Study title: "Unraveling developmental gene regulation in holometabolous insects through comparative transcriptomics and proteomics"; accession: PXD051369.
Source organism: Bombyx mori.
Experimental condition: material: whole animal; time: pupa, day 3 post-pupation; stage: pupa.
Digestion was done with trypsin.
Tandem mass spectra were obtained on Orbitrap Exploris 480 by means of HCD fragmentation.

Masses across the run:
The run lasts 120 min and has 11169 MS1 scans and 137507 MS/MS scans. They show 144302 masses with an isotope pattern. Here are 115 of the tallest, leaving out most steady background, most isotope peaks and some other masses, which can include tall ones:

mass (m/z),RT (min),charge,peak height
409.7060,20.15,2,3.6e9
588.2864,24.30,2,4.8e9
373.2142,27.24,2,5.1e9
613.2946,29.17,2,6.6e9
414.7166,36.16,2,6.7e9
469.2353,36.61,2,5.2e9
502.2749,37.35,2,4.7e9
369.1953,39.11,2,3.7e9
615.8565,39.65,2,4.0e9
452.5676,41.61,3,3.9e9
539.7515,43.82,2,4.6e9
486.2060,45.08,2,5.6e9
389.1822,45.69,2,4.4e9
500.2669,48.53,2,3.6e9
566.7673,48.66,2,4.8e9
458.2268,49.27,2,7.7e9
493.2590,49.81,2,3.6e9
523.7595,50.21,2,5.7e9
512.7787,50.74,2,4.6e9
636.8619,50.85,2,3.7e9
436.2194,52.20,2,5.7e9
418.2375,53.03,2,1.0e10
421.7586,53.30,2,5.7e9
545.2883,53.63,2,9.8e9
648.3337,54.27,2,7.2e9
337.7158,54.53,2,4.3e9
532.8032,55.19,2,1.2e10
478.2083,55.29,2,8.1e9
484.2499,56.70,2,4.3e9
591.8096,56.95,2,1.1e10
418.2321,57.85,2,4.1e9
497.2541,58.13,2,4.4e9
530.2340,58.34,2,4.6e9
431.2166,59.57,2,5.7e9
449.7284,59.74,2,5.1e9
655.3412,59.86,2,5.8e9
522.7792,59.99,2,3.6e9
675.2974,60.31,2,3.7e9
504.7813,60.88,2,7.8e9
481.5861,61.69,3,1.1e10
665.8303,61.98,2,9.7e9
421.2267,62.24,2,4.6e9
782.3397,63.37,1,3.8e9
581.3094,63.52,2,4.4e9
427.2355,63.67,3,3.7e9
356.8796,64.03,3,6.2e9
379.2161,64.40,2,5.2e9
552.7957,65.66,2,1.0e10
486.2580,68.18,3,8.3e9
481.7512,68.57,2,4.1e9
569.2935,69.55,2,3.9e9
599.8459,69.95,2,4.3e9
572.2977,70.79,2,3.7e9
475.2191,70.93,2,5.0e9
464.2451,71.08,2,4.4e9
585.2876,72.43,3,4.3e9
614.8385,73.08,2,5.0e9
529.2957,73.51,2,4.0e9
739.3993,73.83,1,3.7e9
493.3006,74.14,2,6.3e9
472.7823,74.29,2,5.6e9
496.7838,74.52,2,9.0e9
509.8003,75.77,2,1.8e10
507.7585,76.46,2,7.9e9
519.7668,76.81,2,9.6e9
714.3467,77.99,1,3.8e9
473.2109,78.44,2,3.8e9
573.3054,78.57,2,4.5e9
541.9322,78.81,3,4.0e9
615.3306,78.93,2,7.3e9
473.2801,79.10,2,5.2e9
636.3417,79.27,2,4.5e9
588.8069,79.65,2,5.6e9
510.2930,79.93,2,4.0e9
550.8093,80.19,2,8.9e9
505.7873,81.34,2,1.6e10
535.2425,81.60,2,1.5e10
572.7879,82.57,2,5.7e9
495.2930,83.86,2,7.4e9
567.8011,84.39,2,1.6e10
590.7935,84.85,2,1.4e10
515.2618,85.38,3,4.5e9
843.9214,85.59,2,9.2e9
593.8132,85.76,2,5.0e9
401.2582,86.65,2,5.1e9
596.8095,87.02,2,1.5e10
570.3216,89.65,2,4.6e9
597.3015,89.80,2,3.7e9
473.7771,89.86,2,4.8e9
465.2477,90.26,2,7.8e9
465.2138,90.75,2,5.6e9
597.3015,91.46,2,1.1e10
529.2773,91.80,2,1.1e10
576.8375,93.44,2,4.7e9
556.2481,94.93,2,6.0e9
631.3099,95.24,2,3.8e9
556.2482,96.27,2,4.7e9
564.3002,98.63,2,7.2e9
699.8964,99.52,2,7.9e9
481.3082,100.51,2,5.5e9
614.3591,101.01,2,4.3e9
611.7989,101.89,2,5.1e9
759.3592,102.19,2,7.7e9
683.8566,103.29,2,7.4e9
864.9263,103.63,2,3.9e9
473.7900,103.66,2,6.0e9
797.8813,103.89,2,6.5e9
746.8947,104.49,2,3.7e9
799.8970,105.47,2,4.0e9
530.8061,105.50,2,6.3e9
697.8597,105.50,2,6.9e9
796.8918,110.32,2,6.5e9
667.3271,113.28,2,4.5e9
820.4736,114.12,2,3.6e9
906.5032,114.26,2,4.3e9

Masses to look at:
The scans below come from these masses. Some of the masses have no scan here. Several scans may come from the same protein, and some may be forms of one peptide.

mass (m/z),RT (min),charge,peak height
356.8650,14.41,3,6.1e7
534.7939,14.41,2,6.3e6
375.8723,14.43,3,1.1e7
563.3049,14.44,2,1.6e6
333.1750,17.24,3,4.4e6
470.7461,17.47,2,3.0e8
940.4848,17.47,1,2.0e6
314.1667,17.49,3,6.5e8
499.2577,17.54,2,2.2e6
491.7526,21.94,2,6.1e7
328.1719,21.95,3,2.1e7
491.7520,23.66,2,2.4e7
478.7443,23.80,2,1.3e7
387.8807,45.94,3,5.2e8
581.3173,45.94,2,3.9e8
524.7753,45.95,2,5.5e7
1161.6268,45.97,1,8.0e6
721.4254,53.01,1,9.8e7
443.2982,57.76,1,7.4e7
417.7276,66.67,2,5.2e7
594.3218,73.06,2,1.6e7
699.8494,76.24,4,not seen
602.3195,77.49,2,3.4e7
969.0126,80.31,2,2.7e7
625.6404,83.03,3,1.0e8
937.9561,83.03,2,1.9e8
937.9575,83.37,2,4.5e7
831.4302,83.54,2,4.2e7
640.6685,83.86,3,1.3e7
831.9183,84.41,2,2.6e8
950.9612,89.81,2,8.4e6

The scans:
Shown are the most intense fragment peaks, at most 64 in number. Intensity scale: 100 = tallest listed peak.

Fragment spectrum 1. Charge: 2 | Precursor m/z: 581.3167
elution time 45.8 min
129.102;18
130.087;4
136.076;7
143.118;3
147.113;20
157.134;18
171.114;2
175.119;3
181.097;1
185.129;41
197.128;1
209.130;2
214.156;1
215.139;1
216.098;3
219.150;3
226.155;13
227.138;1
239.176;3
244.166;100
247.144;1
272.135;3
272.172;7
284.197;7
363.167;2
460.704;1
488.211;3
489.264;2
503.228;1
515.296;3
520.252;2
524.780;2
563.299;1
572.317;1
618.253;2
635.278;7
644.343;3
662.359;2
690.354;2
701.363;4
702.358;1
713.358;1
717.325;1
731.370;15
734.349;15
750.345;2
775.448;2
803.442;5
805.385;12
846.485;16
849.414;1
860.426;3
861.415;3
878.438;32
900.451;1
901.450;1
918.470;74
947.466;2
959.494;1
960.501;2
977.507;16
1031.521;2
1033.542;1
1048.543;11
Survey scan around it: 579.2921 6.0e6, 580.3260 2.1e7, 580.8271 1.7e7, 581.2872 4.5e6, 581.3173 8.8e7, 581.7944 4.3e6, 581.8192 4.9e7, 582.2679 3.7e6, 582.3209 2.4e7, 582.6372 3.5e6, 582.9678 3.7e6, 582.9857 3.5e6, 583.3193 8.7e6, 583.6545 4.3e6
Fragment assignments: y1 +K (147.113), y2 +P (244.166), y4 +RD (515.296), y5 +E (644.343), y6 +S (731.370), y7 +F (878.438), y8 +V (977.507), y9 +A (1048.543), y9^2 (524.780), b2 +IA (185.129), b3 +V (284.197), b7 (803.442), b8 +D (918.470), y1-H2O (129.102), y1-NH3 (130.087), y2-H2O (226.155), y2-NH3 (227.138), y6-H2O (713.358), y7-H2O (860.426), y7-NH3 (861.415), y8-H2O (959.494), y9-NH3 (1031.521), b8-H2O (900.451), b8-NH3 (901.450), a2 (157.134), a7 (775.448), parent-H2O^2 (572.317), internal AV-CO (143.118), internal AV (171.114), internal VF-CO (219.150), internal VF (247.144), internal RD (272.135), internal SERD (488.211), internal FSER (520.252), y8-H2O iso1 (960.501)
Plausible peptides:
- IAVFSERDPK, high
Protein: Glyceraldehyde-3-phosphate dehydrogenase (BmGAPDH, Q1EPM0)

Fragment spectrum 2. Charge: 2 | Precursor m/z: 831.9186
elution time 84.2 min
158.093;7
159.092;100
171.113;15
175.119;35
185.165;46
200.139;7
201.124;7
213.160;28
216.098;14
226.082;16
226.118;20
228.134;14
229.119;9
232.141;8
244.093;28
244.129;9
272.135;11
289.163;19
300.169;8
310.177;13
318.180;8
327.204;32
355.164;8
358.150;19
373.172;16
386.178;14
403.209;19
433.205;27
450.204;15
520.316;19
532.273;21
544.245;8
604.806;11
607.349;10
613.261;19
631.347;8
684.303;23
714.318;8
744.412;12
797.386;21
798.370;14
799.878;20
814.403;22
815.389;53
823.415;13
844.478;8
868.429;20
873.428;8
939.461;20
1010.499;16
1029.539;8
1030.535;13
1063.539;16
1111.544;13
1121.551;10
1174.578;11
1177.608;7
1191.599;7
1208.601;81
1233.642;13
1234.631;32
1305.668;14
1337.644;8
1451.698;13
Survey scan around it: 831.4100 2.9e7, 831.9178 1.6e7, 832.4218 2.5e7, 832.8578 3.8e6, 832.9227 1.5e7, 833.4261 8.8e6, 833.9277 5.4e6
Fragment assignments: y3 +GNK (318.180), y4 +N[+0.9840] (433.205), y5 +V (532.273), y6 +V (631.347), y10 (1063.539), y11 +Q (1191.599), b3 +GSV (244.129), b4 +E (373.172), y3-H2O (300.169), y11-NH3 (1174.578), b3-H2O (226.118), b4-H2O (355.164), parent-NH3^2 (823.415)
Plausible peptides:
- GSVEVQDGFLVVN[+0.9840]GNK, high
Protein: Glyceraldehyde-3-phosphate dehydrogenase (BmGAPDH, Q1EPM0)

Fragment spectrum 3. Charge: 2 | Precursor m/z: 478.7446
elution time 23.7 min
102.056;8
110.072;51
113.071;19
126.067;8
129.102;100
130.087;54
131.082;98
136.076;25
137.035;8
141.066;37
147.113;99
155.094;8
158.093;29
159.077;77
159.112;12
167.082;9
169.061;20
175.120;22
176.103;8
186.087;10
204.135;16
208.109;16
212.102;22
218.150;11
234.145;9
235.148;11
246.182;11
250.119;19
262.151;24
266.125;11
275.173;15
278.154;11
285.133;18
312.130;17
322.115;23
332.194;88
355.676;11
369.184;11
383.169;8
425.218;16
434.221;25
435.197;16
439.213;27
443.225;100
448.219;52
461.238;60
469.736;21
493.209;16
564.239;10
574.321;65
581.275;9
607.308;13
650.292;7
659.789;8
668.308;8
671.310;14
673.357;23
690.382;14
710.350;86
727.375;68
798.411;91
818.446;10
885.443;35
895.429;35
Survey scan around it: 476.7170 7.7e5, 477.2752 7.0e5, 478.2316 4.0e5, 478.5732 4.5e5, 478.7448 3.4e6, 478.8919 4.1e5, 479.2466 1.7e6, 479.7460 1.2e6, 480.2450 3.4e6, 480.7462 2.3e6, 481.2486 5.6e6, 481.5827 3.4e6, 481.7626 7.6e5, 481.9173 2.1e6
Fragment assignments: y1 +K (147.113), y2 +A (218.150), y3 +G (275.173), y4 +G (332.194), y5 +E (461.238), y6 +L (574.321), y7 +H[+15.9949] (727.375), y8 +A (798.411), y9 +S (885.443), y9^2 (443.225), b2 +AS (159.077), b4 +AH[+15.9949] (383.169), y1-H2O (129.102), y1-NH3 (130.087), y7-NH3 (710.350), y7-NH3^2 (355.676), y9-H2O^2 (434.221), b2-H2O (141.066), b3-H2O (212.102), a2 (131.082), parent-H2O^2 (469.736), internal GGA (186.087), internal SAH[+15.9949] (312.130), internal SAH[+15.9949]L (425.218), imm. E (102.056), imm. H (110.072)
Plausible peptides:
- ASAH[+15.9949]LEGGAK, fairly high
Protein: Glyceraldehyde-3-phosphate dehydrogenase (BmGAPDH, Q1EPM0)

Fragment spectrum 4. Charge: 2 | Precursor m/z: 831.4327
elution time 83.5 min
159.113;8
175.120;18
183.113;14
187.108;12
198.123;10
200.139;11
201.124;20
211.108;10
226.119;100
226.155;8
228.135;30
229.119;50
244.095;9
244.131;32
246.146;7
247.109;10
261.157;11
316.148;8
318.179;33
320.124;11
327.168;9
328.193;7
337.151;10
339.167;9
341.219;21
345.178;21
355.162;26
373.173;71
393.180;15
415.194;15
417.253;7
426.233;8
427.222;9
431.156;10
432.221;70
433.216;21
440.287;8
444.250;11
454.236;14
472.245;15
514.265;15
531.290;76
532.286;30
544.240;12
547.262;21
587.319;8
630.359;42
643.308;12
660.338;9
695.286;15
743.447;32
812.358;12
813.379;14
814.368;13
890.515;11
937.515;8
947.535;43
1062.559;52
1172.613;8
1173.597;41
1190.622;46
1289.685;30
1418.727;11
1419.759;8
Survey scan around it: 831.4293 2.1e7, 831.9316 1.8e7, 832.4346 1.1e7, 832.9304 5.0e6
Against scan 2, the neutral mass is about 0.97 Da lighter. The peaks in common include that scan's b3, b4 and y3. Shifted by that mass: that scan's y4 to 432.221, y5 to 531.290, y10 to 1062.559, y11 to 1190.622.
Fragment assignments: y2 +NK (261.157), y3 +G (318.179), y4 +N (432.221), y5 +V (531.290), y6 +V (630.359), y7 +L (743.447), y8 +F (890.515), y9 +G (947.535), y10 +D (1062.559), y11 +Q (1190.622), y12 +V (1289.685), y13 +E (1418.727), b3 +GSV (244.131), b4 +E (373.173), b5 +V (472.245), y4-NH3 (415.194), y5-NH3 (514.265), y11-H2O (1172.613), y11-NH3 (1173.597), b3-H2O (226.119), b4-H2O (355.162), b5-H2O (454.236), a4 (345.178), a5 (444.250), internal SV-CO (159.113), internal SV (187.108), internal VQ-CO (200.139), internal VE-CO (201.124), internal VE-H2O (211.108), internal VQ (228.135), internal VE (229.119), internal QD (244.095), internal DGF (320.124), internal GFLV (417.253)
Plausible peptides:
- GSVEVQDGFLVVNGNK, high
Protein: Glyceraldehyde-3-phosphate dehydrogenase (BmGAPDH, Q1EPM0)

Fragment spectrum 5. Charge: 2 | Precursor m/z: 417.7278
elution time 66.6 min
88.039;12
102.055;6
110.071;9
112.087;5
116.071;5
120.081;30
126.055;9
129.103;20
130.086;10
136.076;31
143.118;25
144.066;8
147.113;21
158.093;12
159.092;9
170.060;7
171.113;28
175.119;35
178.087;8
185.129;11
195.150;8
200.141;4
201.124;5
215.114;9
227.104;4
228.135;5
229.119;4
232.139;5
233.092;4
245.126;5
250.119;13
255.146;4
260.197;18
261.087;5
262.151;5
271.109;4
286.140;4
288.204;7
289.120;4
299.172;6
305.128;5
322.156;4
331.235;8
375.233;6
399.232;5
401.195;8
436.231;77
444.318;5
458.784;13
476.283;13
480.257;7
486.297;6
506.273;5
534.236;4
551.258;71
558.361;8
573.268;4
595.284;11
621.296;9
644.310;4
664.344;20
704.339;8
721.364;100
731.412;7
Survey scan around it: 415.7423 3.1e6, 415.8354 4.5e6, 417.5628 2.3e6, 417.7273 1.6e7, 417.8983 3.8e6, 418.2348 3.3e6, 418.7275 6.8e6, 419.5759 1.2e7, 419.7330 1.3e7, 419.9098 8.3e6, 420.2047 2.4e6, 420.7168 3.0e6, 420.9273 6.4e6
Fragment assignments: y1 +R (175.119), y2 +G (232.139), y4 +GF (436.231), y5 +N[+0.9840] (551.258), y6 +I (664.344), y7 +G (721.364), b2 +IG (171.113), y1-NH3 (158.093), y2-NH3 (215.114), y5-NH3 (534.236), y7-NH3 (704.339), a2 (143.118), internal IN[+0.9840]-CO (201.124), internal IN[+0.9840] (229.119), internal GIN[+0.9840] (286.140), imm. R-NH3 (112.087), imm. F (120.081)
Plausible peptides:
- IGIN[+0.9840]GFGR, high
Protein: Glyceraldehyde-3-phosphate dehydrogenase (BmGAPDH, Q1EPM0)

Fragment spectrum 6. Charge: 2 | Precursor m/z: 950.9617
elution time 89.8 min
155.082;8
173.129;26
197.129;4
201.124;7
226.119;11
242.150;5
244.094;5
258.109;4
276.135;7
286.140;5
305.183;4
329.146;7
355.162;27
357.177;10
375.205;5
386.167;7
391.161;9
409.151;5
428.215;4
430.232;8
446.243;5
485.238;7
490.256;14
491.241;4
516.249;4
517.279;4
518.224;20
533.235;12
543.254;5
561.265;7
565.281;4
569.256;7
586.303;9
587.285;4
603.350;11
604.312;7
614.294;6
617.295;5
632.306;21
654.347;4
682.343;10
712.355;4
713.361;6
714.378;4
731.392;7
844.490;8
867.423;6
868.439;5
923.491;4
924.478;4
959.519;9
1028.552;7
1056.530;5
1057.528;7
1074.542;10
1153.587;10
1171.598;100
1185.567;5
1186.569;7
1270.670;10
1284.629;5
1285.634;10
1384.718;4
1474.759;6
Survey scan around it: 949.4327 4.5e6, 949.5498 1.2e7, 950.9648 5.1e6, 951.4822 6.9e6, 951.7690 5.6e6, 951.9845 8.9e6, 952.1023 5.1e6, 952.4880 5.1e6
Fragment assignments: y5 (565.281), y6 +F (712.355), y8 +GV (868.439), y10 +ST (1056.530), y11 +E (1185.567), y12 +V (1284.629), b2 +[+26.0157]-AG (155.082), b3 +A (226.119), b4 +E (355.162), b5 +Y (518.224), b6 +V (617.295), y11 iso1 (1186.569)
Plausible peptides:
- [+26.0157]-AGAEYVVESTGVFTTTDK, fairly high
Protein: Glyceraldehyde-3-phosphate dehydrogenase (BmGAPDH, Q1EPM0)

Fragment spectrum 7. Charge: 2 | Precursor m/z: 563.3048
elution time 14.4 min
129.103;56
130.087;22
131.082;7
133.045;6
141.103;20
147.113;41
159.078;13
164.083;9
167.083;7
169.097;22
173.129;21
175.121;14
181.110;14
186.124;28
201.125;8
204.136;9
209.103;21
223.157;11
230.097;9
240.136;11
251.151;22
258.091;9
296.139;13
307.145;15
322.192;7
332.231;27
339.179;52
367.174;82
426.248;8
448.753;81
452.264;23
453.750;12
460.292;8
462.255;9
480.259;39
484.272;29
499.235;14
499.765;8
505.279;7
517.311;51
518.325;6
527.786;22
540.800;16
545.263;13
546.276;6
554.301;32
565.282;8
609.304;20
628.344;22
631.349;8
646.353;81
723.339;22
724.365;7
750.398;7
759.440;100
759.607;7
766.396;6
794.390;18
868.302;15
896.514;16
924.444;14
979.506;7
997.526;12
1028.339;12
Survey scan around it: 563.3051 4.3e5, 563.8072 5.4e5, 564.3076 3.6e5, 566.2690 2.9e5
Against scan 3, the neutral mass is about 169.12 Da heavier. The peaks in common include that scan's b2 and y1. Moved by the same mass, divided by the ion's charge: that scan's y9^2 to 527.786 (y10^2 here).
Fragment assignments: y1 +K (147.113), y2 +K[+57.0215] (332.231), y4 +GA (460.292), y5 +G (517.311), y6 +E (646.353), y7 +L (759.440), y8^2 +H (448.753), y9^2 +A (484.272), y10^2 +S (527.786), b2 +AS (159.078), b4 +AH (367.174), b5 +L (480.259), b6 +E (609.304), b8 +GG (723.339), b9 +A (794.390), b10 +K[+57.0215] (979.506), y1-H2O (129.103), y1-NH3 (130.087), y6-H2O (628.344), b5-H2O (462.255), a2 (131.082), a4 (339.179), a5 (452.264), parent-H2O^2 (554.301), internal AH-CO (181.110), internal AH (209.103), internal HL-CO (223.157), internal HL (251.151), internal SAH (296.139), internal AHL (322.192)
Plausible peptides:
- ASAHLEGGAK[+57.0215]K, fairly high
Protein: Glyceraldehyde-3-phosphate dehydrogenase (BmGAPDH, Q1EPM0)

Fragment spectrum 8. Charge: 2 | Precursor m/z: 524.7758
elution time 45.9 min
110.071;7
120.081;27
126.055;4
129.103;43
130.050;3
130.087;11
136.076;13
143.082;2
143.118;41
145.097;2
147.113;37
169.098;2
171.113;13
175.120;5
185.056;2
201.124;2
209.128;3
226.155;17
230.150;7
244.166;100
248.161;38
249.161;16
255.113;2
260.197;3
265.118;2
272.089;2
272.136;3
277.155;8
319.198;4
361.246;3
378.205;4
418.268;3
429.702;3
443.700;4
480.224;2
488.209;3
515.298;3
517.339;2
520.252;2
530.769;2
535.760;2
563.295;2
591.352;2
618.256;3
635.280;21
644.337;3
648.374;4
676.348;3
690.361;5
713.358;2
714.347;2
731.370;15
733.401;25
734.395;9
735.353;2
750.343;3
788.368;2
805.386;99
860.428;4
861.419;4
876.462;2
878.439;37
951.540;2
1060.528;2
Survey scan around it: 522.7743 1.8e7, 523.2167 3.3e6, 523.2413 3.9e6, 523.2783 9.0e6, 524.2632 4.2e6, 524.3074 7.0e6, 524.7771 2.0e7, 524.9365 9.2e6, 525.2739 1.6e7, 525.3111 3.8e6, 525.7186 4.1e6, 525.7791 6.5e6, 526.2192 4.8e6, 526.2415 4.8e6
Against scan 1, the neutral mass is about 113.08 Da lighter. The two peak together, so the shorter may have broken off the longer in the ion source. Recurring here: that scan's y1, y2, y4, y5, y6 and y7. Moved by the same mass: that scan's b3 to 171.113 (b2 here), b7 to 690.361 (b6 here), b8 to 805.386 (b7 here).
Fragment assignments: y1 +K (147.113), y2 +P (244.166), y4 +RD (515.298), y5 +E (644.337), y6 +S (731.370), y7 +F (878.439), b2 +AV (171.113), b6 (690.361), b7 +D (805.386), y1-H2O (129.103), y1-NH3 (130.087), y2-H2O (226.155), y6-H2O (713.358), y6-NH3 (714.347), y7-H2O (860.428), y7-NH3 (861.419), a2 (143.118), internal RD (272.136), internal SERD (488.209), internal FSER (520.252), imm. F (120.081)
Plausible peptides:
- AVFSERDPK, high
Protein: Glyceraldehyde-3-phosphate dehydrogenase (BmGAPDH, Q1EPM0)

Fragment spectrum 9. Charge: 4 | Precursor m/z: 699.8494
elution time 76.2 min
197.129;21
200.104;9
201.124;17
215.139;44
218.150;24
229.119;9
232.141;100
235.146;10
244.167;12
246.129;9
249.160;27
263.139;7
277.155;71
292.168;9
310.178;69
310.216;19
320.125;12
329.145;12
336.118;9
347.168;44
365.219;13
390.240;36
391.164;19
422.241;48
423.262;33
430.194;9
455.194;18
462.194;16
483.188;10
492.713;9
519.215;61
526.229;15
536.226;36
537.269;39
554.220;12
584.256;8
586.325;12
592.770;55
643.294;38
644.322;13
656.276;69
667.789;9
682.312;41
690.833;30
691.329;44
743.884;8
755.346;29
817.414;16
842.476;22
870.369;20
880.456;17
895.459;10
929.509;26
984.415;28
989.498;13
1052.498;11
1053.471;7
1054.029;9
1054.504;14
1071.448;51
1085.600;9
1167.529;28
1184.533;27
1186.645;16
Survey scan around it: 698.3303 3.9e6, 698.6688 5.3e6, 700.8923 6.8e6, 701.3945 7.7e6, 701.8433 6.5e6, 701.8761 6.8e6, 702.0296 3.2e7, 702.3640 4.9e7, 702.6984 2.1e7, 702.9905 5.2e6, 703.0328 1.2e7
Fragment assignments: y2 +AK (218.150), y15^2 (743.884), y16^2 +F (817.414), y18^2 +GV (895.459), y20^2 +ST (989.498), y21^2 +E (1054.029), b3 +AGA (200.104), b4 +E (329.145), y2-NH3 (201.124)
Plausible peptides:
- AGAEYVVESTGVFTTTDKASAHLEGGAK, fairly high
Protein: Glyceraldehyde-3-phosphate dehydrogenase (BmGAPDH, Q1EPM0)

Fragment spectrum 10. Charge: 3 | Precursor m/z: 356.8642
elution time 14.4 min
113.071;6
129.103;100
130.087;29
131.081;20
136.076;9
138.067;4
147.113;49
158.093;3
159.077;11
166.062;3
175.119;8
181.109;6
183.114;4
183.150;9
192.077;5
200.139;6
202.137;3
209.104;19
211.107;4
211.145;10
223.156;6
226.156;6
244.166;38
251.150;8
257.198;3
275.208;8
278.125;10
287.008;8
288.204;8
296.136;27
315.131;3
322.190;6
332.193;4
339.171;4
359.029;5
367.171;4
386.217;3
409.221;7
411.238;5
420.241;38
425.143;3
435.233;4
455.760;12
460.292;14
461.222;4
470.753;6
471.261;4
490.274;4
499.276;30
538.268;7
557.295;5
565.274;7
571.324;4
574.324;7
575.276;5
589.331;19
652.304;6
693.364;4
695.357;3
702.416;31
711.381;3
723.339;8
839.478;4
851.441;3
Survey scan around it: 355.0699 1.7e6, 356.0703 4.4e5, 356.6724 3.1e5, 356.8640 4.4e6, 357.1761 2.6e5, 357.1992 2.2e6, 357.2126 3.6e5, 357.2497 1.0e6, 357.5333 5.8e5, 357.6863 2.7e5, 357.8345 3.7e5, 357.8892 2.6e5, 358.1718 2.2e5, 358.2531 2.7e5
Compared with scan 7, the neutral mass is about 57.02 Da lighter. Shared peaks include that scan's b2, b4, b8 and y1. Shifted by that mass, divided by the ion's charge: scan 7's y2 to 275.208, y5 to 460.292, y6 to 589.331, y7 to 702.416, y8^2 to 420.241.
Fragment assignments: y1 +K (147.113), y2 +K (275.208), y4^2 +GA (202.137), y5 +G (460.292), y6 +E (589.331), y7 +L (702.416), y8 +H (839.478), y8^2 (420.241), y9^2 +A (455.760), y10^2 +S (499.276), b2 +AS (159.077), b4 +AH (367.171), b8 (723.339), y1-H2O (129.103), y1-NH3 (130.087), y2-H2O (257.198), y6-H2O (571.324), y8-H2O^2 (411.238), y10-H2O^2 (490.274), a2 (131.081), internal AH-CO (181.109), internal AK (200.139), internal AH (209.104), internal HL-CO (223.156), internal HL (251.150), internal SAH-H2O (278.125), internal SAH (296.136), internal EGGA (315.131), internal AHL (322.190), internal SAHL (409.221)
Plausible peptides:
- ASAHLEGGAKK, high
Protein: Glyceraldehyde-3-phosphate dehydrogenase (BmGAPDH, Q1EPM0)

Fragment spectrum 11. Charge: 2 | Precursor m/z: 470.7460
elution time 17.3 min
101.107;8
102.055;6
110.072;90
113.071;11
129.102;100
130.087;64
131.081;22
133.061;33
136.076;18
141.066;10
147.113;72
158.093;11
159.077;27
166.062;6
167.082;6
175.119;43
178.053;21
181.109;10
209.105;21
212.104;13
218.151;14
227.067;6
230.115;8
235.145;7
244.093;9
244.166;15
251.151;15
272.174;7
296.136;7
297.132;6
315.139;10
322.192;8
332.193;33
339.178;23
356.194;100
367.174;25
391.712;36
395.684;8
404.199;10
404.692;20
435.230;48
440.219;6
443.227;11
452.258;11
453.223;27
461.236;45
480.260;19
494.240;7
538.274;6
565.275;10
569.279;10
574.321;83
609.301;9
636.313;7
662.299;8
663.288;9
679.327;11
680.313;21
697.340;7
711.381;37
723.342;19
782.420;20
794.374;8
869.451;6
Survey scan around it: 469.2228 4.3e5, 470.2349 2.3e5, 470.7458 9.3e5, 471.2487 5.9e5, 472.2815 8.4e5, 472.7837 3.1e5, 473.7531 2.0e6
Relative to scan 3, this peptide measures about 16.00 Da lighter. Shared peaks include that scan's b2, y1, y2, y4, y5 and y6. Moved by the same mass, divided by the ion's charge: scan 3's b4 to 367.174, y7 to 711.381, y8 to 782.420, y9 to 869.451, y9^2 to 435.230.
Fragment assignments: y1 +K (147.113), y2 +A (218.151), y4 +GG (332.193), y5 +E (461.236), y6 +L (574.321), y7 +H (711.381), y7^2 (356.194), y8 +A (782.420), y8^2 (391.712), y9 +S (869.451), y9^2 (435.230), b2 +AS (159.077), b3 +A (230.115), b4 +H (367.174), b5 +L (480.260), b6 +E (609.301), b8 +GG (723.342), b9 +A (794.374), y1-H2O (129.102), y1-NH3 (130.087), y5-H2O (443.227), b2-H2O (141.066), b3-H2O (212.104), a2 (131.081), a4 (339.178), internal AH-CO (181.109), internal AH (209.105), internal EGG (244.093), internal HL (251.151), internal SAH (296.136), imm. K (101.107), imm. E (102.055), imm. H (110.072)
Plausible peptides:
- ASAHLEGGAK, high
Protein: Glyceraldehyde-3-phosphate dehydrogenase (BmGAPDH, Q1EPM0)

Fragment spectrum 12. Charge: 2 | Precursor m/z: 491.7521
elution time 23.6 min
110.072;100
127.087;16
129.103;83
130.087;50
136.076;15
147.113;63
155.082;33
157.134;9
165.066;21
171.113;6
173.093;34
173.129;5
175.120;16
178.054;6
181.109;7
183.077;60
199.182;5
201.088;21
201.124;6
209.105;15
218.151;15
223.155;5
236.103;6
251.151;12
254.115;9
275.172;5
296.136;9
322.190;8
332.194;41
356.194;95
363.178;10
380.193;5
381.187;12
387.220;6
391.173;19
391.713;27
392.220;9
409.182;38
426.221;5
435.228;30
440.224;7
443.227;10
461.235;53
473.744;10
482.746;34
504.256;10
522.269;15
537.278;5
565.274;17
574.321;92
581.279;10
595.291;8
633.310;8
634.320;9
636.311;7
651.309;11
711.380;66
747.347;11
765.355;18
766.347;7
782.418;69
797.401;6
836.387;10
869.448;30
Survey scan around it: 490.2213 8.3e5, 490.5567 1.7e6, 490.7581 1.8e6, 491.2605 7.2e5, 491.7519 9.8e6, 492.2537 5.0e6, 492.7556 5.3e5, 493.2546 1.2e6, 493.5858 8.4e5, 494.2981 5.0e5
Relative to scan 11, the neutral mass is about 42.01 Da heavier. Shared peaks include scan 11's y5, y6, y7, y7^2, y8, y8^2, y9 and y9^2. Moved by the same mass: scan 11's b2 to 201.088, b4 to 409.182, b5 to 522.269, b6 to 651.309, b8 to 765.355.
Fragment assignments: y1 +K (147.113), y2 +A (218.151), y3 +G (275.172), y4 +G (332.194), y5 +E (461.235), y6 +L (574.321), y7 +H (711.380), y7^2 (356.194), y8 +A (782.418), y8^2 (391.713), y9 +S (869.448), y9^2 (435.228), b2 +[+42.0106]-AS (201.088), b4 +AH (409.182), b5 +L (522.269), b6 +E (651.309), b8 +GG (765.355), b9 +A (836.387), y1-H2O (129.103), y1-NH3 (130.087), y2-NH3 (201.124), y5-H2O (443.227), y9-H2O^2 (426.221), b2-H2O (183.077), b3-H2O (254.115), b4-H2O (391.173), b5-H2O (504.256), b8-H2O (747.347), a2 (173.093), a4 (381.187), parent-H2O^2 (482.746), internal AH-CO (181.109), internal AH (209.105), internal HL-CO (223.155), internal HL (251.151), internal SAH (296.136), internal AHL (322.190), internal HLE (380.193), imm. H (110.072)
Plausible peptides:
- [+42.0106]-ASAHLEGGAK, fairly high
Protein: Glyceraldehyde-3-phosphate dehydrogenase (BmGAPDH, Q1EPM0)

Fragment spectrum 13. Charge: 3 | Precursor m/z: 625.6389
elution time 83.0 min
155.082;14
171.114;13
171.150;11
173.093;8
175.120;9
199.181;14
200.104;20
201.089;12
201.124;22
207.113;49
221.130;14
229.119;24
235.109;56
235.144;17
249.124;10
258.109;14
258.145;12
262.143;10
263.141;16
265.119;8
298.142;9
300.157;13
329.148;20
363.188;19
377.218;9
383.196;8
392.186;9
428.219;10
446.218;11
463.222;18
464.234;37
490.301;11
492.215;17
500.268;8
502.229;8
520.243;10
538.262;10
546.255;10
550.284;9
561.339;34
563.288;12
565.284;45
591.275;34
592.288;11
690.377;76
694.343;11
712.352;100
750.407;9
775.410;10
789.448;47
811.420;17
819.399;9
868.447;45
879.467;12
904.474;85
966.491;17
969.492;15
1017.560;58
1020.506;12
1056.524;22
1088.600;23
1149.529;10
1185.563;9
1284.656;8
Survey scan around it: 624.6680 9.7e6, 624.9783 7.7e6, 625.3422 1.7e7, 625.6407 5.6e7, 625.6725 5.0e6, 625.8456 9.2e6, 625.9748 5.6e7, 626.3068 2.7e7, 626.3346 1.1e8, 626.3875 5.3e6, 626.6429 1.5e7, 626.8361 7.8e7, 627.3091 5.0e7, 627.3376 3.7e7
Compared with scan 6, this peptide measures about 26.01 Da lighter. Shared peaks include scan 6's y5, y6, y8, y10, y11 and y12. Shifted by that mass: scan 6's b3 to 200.104, b4 to 329.148, b5 to 492.215, b6 to 591.275.
Fragment assignments: y2 +DK (262.143), y3 +T (363.188), y4 +T (464.234), y5 +T (565.284), y6 +F (712.352), y7 +V (811.420), y8 +G (868.447), y9 +T (969.492), y10 +S (1056.524), y11 +E (1185.563), y12 +V (1284.656), b3 +AGA (200.104), b4 +E (329.148), b5 +Y (492.215), b6 +V (591.275), b8 +VE (819.399), y3-H2O^2 (173.093), y4-H2O (446.218), y6-H2O (694.343), y10-NH3^2 (520.243), a6 (563.288), internal GAE (258.109), internal TGV (258.145), internal EYV (392.186)
Plausible peptides:
- AGAEYVVESTGVFTTTDK, high
Protein: Glyceraldehyde-3-phosphate dehydrogenase (BmGAPDH, Q1EPM0)
Another precursor seems to contribute: YALDVEAITTR, charge 2, m/z 626.33; its peaks: y1 (175.120), b2 (235.109), y3 (377.218), b4 (463.222), y4 (490.301), y5 (561.339), y6 (690.377), y7 (789.448), y8 (904.474), y9 (1017.560), y10 (1088.600)

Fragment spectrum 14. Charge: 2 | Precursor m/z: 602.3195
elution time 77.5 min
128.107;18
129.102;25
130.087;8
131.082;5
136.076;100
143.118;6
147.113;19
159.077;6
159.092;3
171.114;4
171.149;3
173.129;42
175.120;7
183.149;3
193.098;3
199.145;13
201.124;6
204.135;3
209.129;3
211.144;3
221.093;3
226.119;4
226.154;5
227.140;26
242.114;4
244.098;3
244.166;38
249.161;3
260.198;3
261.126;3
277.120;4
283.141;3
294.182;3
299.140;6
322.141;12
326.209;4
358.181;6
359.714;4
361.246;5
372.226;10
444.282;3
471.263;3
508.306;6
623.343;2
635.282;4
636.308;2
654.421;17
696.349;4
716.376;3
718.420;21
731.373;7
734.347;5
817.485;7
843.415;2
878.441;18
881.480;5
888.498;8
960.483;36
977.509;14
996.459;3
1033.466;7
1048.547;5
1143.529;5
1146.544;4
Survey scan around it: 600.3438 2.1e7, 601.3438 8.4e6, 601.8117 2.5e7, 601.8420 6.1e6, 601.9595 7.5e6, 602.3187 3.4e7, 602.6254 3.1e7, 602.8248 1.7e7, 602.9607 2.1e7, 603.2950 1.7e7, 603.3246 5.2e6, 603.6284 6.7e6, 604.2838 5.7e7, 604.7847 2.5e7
Compared with scan 1, this peptide measures about 42.01 Da heavier. Shared peaks include that scan's y1, y2, y6, y7, y8 and y9. Moved by the same mass: scan 1's b2 to 227.140, b3 to 326.209, b8 to 960.483.
Fragment assignments: y1 +K (147.113), y2 +P (244.166), y6 (731.373), y7 +F (878.441), y8 +V (977.509), y9 +A (1048.547), b2 +[+42.0106]-IA (227.140), b3 +V (326.209), b8 (960.483), y1-H2O (129.102), y1-NH3 (130.087), y2-H2O (226.154), b2-H2O (209.129), a1 (128.107), a2 (199.145)
Plausible peptides:
- [+42.0106]-IAVFSERDPK, fairly high
Protein: Glyceraldehyde-3-phosphate dehydrogenase (BmGAPDH, Q1EPM0)

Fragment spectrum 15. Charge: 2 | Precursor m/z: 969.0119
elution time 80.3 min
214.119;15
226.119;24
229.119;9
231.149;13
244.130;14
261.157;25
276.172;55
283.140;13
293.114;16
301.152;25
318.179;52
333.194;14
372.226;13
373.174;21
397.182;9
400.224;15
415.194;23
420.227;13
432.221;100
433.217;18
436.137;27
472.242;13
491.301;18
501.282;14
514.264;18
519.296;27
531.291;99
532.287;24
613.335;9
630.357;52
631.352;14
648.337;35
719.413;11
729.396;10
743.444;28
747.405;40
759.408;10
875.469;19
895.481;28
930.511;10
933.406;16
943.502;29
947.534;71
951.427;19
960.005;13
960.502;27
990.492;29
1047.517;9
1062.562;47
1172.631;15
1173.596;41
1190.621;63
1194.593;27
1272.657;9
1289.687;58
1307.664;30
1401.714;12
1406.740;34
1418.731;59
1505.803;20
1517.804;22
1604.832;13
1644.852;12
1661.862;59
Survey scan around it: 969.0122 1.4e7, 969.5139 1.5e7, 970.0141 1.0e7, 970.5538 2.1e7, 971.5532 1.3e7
Against scan 4, the neutral mass is about 275.16 Da heavier. Recurring here: scan 4's y5, y6, y7, y9, y10, y11, y12 and y13. Shifted by that mass: that scan's b3 to 519.296 (b5 here), b4 to 648.337 (b6 here), b5 to 747.405 (b7 here).
Fragment assignments: y2 +NK (261.157), y3 +G (318.179), y4 +N (432.221), y5 +V (531.291), y6 +V (630.357), y7 +L (743.444), y9 +GF (947.534), y10 +D (1062.562), y11 +Q (1190.621), y12 +V (1289.687), y13 +E (1418.731), y14 +V (1517.804), y14^2 (759.408), y15 +S (1604.832), y16 +G (1661.862), y17^2 +K (895.481), b2 +FK (276.172), b3 +G (333.194), b4 +S (420.227), b5 +V (519.296), b6 +E (648.337), b7 +V (747.405), b8 +Q (875.469), b9 +D (990.492), b10 +G (1047.517), b11 +F (1194.593), b12 +L (1307.664), b13 +V (1406.740), b14 +V (1505.803), y2-NH3 (244.130), y3-NH3 (301.152), y4-NH3 (415.194), y5-NH3 (514.264), y6-NH3 (613.335), y9-NH3 (930.511), y11-NH3 (1173.596), y12-NH3 (1272.657), y13-NH3 (1401.714), b5-H2O (501.282), b7-H2O (729.396), a5 (491.301), a7 (719.413), parent-H2O^2 (960.005), parent-NH3^2 (960.502), internal VN (214.119), internal VE (229.119), internal KGSV (372.226), internal GSVE (373.174)
Plausible peptides:
- FKGSVEVQDGFLVVNGNK, high
Protein: Glyceraldehyde-3-phosphate dehydrogenase (BmGAPDH, Q1EPM0)

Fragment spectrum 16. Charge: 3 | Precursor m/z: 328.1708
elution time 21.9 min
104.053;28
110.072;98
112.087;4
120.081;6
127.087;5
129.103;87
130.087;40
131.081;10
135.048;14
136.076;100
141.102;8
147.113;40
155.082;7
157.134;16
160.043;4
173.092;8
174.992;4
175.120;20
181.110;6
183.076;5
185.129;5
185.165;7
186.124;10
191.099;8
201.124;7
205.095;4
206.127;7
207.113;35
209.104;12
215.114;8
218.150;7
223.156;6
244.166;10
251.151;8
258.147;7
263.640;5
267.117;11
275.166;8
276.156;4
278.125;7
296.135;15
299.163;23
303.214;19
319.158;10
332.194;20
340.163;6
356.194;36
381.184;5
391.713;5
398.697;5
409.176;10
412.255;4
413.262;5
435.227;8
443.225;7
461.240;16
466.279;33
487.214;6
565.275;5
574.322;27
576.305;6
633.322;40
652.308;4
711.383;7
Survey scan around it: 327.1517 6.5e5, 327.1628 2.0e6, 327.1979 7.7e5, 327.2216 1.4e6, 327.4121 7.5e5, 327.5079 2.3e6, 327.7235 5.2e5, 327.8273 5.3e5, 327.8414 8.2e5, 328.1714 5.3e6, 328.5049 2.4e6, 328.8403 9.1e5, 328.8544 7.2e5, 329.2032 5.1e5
Same neutral mass as scan 12, in a different charge state, but 2 min earlier. Shared peaks include scan 12's y2, y4, y5, y6, y7, y7^2, y8^2 and y9^2.
Fragment assignments: y1 +K (147.113), y2 +A (218.150), y4 +GG (332.194), y5 +E (461.240), y6 +L (574.322), y7 +H (711.383), y7^2 (356.194), y8^2 +A (391.713), y9^2 +S (435.227), b4^2 (205.095), y1-H2O (129.103), y1-NH3 (130.087), y2-NH3 (201.124), y3-NH3 (258.147), y5-H2O (443.225), b2-H2O (183.076), a2 (173.092), internal SAH-H2O (278.125), internal SAH (296.135), imm. H (110.072)
Plausible peptides:
- [+42.0106]-ASAHLEGGAK, fairly high
Protein: Glyceraldehyde-3-phosphate dehydrogenase (BmGAPDH, Q1EPM0)

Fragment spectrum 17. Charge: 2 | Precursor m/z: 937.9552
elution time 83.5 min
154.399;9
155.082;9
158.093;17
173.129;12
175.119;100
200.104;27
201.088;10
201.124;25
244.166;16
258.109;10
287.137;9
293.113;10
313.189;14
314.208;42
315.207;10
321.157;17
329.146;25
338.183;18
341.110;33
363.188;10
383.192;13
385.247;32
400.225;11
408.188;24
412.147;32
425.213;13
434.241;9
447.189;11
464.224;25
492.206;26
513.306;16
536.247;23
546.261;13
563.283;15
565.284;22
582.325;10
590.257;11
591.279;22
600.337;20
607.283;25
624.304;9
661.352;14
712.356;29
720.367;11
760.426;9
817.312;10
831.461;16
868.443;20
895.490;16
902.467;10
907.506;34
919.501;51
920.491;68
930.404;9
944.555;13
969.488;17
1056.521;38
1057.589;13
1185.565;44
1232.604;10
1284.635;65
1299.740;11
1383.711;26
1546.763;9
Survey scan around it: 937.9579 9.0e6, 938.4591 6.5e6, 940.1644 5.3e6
Same neutral mass as scan 13, at another charge and at about the same time. Shared peaks include that scan's y3, y5, y6, y8, y9, y10, y11 and y12.
Fragment assignments: y3 +TDK (363.188), y5 +TT (565.284), y6 +F (712.356), y8 +GV (868.443), y9 +T (969.488), y10 +S (1056.521), y11 +E (1185.565), y12 +V (1284.635), y13 +V (1383.711), y14 +Y (1546.763), b3 +AGA (200.104), b4 +E (329.146), b5 +Y (492.206), b6 +V (591.279), a6 (563.283), internal GAE (258.109)
Plausible peptides:
- AGAEYVVESTGVFTTTDK, high
Protein: Glyceraldehyde-3-phosphate dehydrogenase (BmGAPDH, Q1EPM0)

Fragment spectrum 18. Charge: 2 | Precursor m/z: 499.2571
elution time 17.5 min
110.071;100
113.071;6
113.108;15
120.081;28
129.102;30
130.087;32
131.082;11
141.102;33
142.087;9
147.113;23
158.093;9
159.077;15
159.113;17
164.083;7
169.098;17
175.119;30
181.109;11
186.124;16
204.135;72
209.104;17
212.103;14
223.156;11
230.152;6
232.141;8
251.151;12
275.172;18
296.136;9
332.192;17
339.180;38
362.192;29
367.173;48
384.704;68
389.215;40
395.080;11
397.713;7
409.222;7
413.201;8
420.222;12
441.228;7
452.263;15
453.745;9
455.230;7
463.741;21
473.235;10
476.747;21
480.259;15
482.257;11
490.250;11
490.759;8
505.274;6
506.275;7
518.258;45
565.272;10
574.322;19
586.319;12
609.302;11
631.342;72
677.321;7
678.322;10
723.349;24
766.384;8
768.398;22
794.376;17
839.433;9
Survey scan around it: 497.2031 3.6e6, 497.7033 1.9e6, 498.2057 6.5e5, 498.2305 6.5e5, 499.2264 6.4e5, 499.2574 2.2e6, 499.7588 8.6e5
Fragment assignments: no ion series assigned
Plausible peptides: none found

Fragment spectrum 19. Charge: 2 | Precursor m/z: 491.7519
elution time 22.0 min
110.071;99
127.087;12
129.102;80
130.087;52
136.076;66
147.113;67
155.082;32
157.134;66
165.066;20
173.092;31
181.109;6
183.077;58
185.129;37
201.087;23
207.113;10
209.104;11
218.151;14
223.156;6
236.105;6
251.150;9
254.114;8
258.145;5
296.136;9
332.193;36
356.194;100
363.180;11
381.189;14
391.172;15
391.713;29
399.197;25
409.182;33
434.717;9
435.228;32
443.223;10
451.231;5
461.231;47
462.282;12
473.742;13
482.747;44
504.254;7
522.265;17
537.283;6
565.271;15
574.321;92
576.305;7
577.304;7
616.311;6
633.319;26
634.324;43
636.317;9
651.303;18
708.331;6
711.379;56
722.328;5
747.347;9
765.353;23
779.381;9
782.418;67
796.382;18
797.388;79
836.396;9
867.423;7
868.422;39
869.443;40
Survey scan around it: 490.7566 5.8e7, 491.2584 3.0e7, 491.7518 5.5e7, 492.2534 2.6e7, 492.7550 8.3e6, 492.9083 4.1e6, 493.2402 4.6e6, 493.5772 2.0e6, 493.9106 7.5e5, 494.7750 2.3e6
The same precursor as scan 12, but 2 min earlier. Recurring here: scan 12's y5, y6, y7, y7^2, y8, y8^2, y9 and y9^2.
Fragment assignments: y1 +K (147.113), y2 +A (218.151), y4 +GG (332.193), y5 +E (461.231), y6 +L (574.321), y7 +H (711.379), y7^2 (356.194), y8 +A (782.418), y8^2 (391.713), y9 +S (869.443), y9^2 (435.228), b2 +[+42.0106]-AS (201.087), b4 +AH (409.182), b5 +L (522.265), b6 +E (651.303), b7 +G (708.331), b8 +G (765.353), b9 +A (836.396), y1-H2O (129.102), y1-NH3 (130.087), y3-NH3 (258.145), y5-H2O (443.223), b2-H2O (183.077), b3-H2O (254.114), b4-H2O (391.172), b5-H2O (504.254), b8-H2O (747.347), a2 (173.092), a4 (381.189), parent-H2O^2 (482.747), internal AH-CO (181.109), internal AH (209.104), internal HL-CO (223.156), internal HL (251.150), internal SAH (296.136), internal AHLE (451.231), imm. H (110.071)
Plausible peptides:
- [+42.0106]-ASAHLEGGAK, fairly high
Protein: Glyceraldehyde-3-phosphate dehydrogenase (BmGAPDH, Q1EPM0)

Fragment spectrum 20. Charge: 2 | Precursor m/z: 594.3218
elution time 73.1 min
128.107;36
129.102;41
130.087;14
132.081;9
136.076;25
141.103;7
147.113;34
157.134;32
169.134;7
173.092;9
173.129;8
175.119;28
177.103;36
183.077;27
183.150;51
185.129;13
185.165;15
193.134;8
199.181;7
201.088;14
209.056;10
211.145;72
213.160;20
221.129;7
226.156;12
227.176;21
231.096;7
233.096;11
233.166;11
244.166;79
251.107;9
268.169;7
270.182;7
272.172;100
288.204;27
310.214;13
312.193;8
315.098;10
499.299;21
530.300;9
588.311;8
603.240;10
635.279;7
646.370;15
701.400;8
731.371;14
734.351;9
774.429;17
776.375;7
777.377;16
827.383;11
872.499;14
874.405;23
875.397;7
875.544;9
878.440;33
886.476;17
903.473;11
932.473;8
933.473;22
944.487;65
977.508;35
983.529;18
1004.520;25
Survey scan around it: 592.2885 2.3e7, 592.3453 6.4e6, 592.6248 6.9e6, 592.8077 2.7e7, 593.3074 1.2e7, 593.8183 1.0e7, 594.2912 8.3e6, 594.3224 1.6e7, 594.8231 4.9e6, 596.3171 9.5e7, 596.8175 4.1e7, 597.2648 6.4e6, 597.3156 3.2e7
Compared with scan 1, this peptide measures about 26.01 Da heavier. Recurring here: that scan's y1, y2, y6, y7 and y8. Moved by the same mass: scan 1's b2 to 211.145, b3 to 310.214, b8 to 944.487.
Fragment assignments: y1 +K (147.113), y2 +P (244.166), y6 (731.371), y7 +F (878.440), y8 +V (977.508), b2 +[+26.0157]-IA (211.145), b3 +V (310.214), b8 (944.487), y1-H2O (129.102), y1-NH3 (130.087), y2-H2O (226.156), b2-H2O (193.134), a2 (183.150)
Plausible peptides:
- [+26.0157]-IAVFSERDPK, medium
Protein: Glyceraldehyde-3-phosphate dehydrogenase (BmGAPDH, Q1EPM0), if the peptide is right

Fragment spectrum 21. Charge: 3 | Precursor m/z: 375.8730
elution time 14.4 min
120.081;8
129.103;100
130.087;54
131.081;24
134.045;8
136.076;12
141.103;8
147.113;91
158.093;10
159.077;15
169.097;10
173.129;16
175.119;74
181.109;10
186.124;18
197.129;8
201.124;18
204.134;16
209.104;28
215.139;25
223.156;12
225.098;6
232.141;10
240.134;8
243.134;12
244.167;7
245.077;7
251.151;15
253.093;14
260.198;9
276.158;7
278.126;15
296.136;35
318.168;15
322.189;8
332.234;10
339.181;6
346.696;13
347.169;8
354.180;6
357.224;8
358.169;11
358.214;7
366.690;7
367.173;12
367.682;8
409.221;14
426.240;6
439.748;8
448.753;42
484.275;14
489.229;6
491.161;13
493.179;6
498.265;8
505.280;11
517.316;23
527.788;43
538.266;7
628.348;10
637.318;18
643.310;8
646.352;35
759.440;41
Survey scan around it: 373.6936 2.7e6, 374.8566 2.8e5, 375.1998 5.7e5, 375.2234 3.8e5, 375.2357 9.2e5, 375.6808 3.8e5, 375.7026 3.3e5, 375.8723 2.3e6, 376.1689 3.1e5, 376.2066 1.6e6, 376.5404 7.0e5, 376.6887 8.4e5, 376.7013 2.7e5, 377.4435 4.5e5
The same neutral mass as scan 7, in a different charge state and at about the same time. The peaks in common include that scan's y1, y2, y5, y6, y7, y8^2, y9^2 and y10^2.
Fragment assignments: y1 +K (147.113), y2 +K[+57.0215] (332.234), y5 +GGA (517.316), y6 +E (646.352), y7 +L (759.440), y8^2 +H (448.753), y9^2 +A (484.275), y10^2 +S (527.788), b2 +AS (159.077), b4 +AH (367.173), y1-H2O (129.103), y1-NH3 (130.087), y6-H2O (628.348), y8-H2O^2 (439.748), a2 (131.081), a4 (339.181), internal SAH-H2O (278.126), internal SAH (296.136), internal AHL (322.189), internal SAHL (409.221)
Plausible peptides:
- ASAHLEGGAK[+57.0215]K, medium
Protein: Glyceraldehyde-3-phosphate dehydrogenase (BmGAPDH, Q1EPM0), if the peptide is right

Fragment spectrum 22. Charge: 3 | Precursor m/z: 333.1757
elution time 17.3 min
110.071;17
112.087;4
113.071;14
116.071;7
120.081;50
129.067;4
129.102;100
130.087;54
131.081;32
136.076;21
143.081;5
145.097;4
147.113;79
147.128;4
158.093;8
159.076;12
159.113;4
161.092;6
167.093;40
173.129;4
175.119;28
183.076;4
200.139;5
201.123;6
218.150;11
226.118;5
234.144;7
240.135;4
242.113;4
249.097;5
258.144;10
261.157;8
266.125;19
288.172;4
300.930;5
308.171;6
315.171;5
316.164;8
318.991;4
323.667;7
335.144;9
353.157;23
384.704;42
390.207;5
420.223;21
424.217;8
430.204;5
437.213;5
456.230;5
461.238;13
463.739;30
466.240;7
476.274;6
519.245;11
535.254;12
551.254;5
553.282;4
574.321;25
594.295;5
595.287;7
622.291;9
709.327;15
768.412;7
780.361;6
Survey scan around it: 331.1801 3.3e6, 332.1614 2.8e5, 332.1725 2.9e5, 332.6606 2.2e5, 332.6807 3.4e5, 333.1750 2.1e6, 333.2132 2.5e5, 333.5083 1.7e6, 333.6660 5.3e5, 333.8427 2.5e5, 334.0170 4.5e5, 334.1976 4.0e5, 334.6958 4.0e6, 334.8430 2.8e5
Relative to scan 11, the neutral mass is about 57.03 Da heavier. The peaks in common include scan 11's b2, y1, y2, y5 and y6. Shifted by that mass, divided by the ion's charge: that scan's b8 to 780.361, y7 to 768.412, y7^2 to 384.704, y8^2 to 420.223, y9^2 to 463.739.
Fragment assignments: y1 +K (147.113), y2 +A (218.150), y5 +EGG (461.238), y6 +L (574.321), y7 +H[+57.0215] (768.412), y7^2 (384.704), y8^2 +A (420.223), y9^2 +S (463.739), b2 +AS (159.076), b8 (780.361), y1-H2O (129.102), y1-NH3 (130.087), y2-H2O (200.139), y2-NH3 (201.123), y3-NH3 (258.144), y4-NH3 (315.171), a2 (131.081), internal GA (129.067), internal AH[+57.0215] (266.125), internal H[+57.0215]L (308.171), internal SAH[+57.0215] (353.157), internal H[+57.0215]LE (437.213), internal SAH[+57.0215]L (466.240), imm. H (110.071)
Plausible peptides:
- ASAH[+57.0215]LEGGAK, fairly high
Protein: Glyceraldehyde-3-phosphate dehydrogenase (BmGAPDH, Q1EPM0)

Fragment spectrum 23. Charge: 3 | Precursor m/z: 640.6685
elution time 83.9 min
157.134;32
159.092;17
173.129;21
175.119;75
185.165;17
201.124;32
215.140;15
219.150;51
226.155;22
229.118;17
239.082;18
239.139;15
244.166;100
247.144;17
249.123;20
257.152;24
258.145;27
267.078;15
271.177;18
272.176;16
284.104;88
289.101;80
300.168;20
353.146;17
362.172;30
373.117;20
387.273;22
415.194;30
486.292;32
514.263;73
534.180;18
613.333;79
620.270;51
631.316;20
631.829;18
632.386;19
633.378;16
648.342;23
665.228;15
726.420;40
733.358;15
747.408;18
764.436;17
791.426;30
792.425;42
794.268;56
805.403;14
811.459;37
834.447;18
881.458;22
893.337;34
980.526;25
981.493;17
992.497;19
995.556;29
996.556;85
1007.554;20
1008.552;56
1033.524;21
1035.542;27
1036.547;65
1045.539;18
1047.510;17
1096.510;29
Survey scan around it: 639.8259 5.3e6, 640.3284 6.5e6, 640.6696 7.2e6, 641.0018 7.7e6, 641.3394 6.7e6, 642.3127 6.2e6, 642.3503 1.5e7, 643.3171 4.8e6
Fragment assignments: y4 (415.194), y5 +V (514.263), y6 +V (613.333), y7 +L (726.420), y10 +DGF (1045.539), b6 (648.342), b7 +V (747.408), b10 +QDG (1047.510), y3-H2O (300.168), y5-NH3^2 (249.123), b6-NH3 (631.316)
Plausible peptides:
- FKGSVEVQDGFLVVN[-17.0265]GNK, very low
- FKGSVEVQDGFLVVNGN[-17.0265]K, very low
Too few site-determining ions to place the modification firmly.
Protein: Glyceraldehyde-3-phosphate dehydrogenase (BmGAPDH, Q1EPM0), if the peptide is right

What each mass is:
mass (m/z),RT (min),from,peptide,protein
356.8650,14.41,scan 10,ASAHLEGGAKK,BmGAPDH
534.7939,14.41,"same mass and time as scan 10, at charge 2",ASAHLEGGAKK,BmGAPDH
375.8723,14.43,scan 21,ASAHLEGGAK[+57.0215]K (uncertain),"BmGAPDH, if the peptide is right"
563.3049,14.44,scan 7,ASAHLEGGAK[+57.0215]K,BmGAPDH
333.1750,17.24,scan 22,ASAH[+57.0215]LEGGAK,BmGAPDH
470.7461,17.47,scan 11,ASAHLEGGAK,BmGAPDH
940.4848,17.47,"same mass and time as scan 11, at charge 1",ASAHLEGGAK,BmGAPDH
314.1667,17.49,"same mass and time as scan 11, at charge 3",ASAHLEGGAK,BmGAPDH
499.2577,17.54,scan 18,unlabelled,-
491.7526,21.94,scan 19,[+42.0106]-ASAHLEGGAK,BmGAPDH
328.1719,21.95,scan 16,[+42.0106]-ASAHLEGGAK,BmGAPDH
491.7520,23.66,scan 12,[+42.0106]-ASAHLEGGAK,BmGAPDH
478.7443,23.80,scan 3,ASAH[+15.9949]LEGGAK,BmGAPDH
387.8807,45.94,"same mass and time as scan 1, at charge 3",IAVFSERDPK,BmGAPDH
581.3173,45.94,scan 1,IAVFSERDPK,BmGAPDH
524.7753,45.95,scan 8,AVFSERDPK,BmGAPDH
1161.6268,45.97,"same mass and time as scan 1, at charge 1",IAVFSERDPK,BmGAPDH
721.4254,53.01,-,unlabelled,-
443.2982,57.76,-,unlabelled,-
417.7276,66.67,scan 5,IGIN[+0.9840]GFGR,BmGAPDH
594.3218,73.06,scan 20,[+26.0157]-IAVFSERDPK (uncertain),"BmGAPDH, if the peptide is right"
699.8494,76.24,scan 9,AGAEYVVESTGVFTTTDKASAHLEGGAK,BmGAPDH
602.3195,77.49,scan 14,[+42.0106]-IAVFSERDPK,BmGAPDH
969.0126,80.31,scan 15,FKGSVEVQDGFLVVNGNK,BmGAPDH
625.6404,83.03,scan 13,AGAEYVVESTGVFTTTDK,BmGAPDH
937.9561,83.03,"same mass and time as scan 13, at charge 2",AGAEYVVESTGVFTTTDK,BmGAPDH
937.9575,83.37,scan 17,AGAEYVVESTGVFTTTDK,BmGAPDH
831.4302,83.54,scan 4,GSVEVQDGFLVVNGNK,BmGAPDH
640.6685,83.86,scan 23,FKGSVEVQDGFLVVN[-17.0265]GNK (only a guess),"BmGAPDH, if the peptide is right"
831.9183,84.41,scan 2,GSVEVQDGFLVVN[+0.9840]GNK,BmGAPDH
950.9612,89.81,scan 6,[+26.0157]-AGAEYVVESTGVFTTTDK,BmGAPDH

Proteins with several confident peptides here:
- Scans 1, 2, 3, 4, 5, 6, 7, 8, 9, 10, 11, 12, 13, 14, 15, 16, 17, 19 and 22: 9 peptides of Glyceraldehyde-3-phosphate dehydrogenase (BmGAPDH, Q1EPM0). These scans cover residues 4-11, 53-80 and 87-115 of its 332 residues. Scans 20, 21 and 23 may belong here too.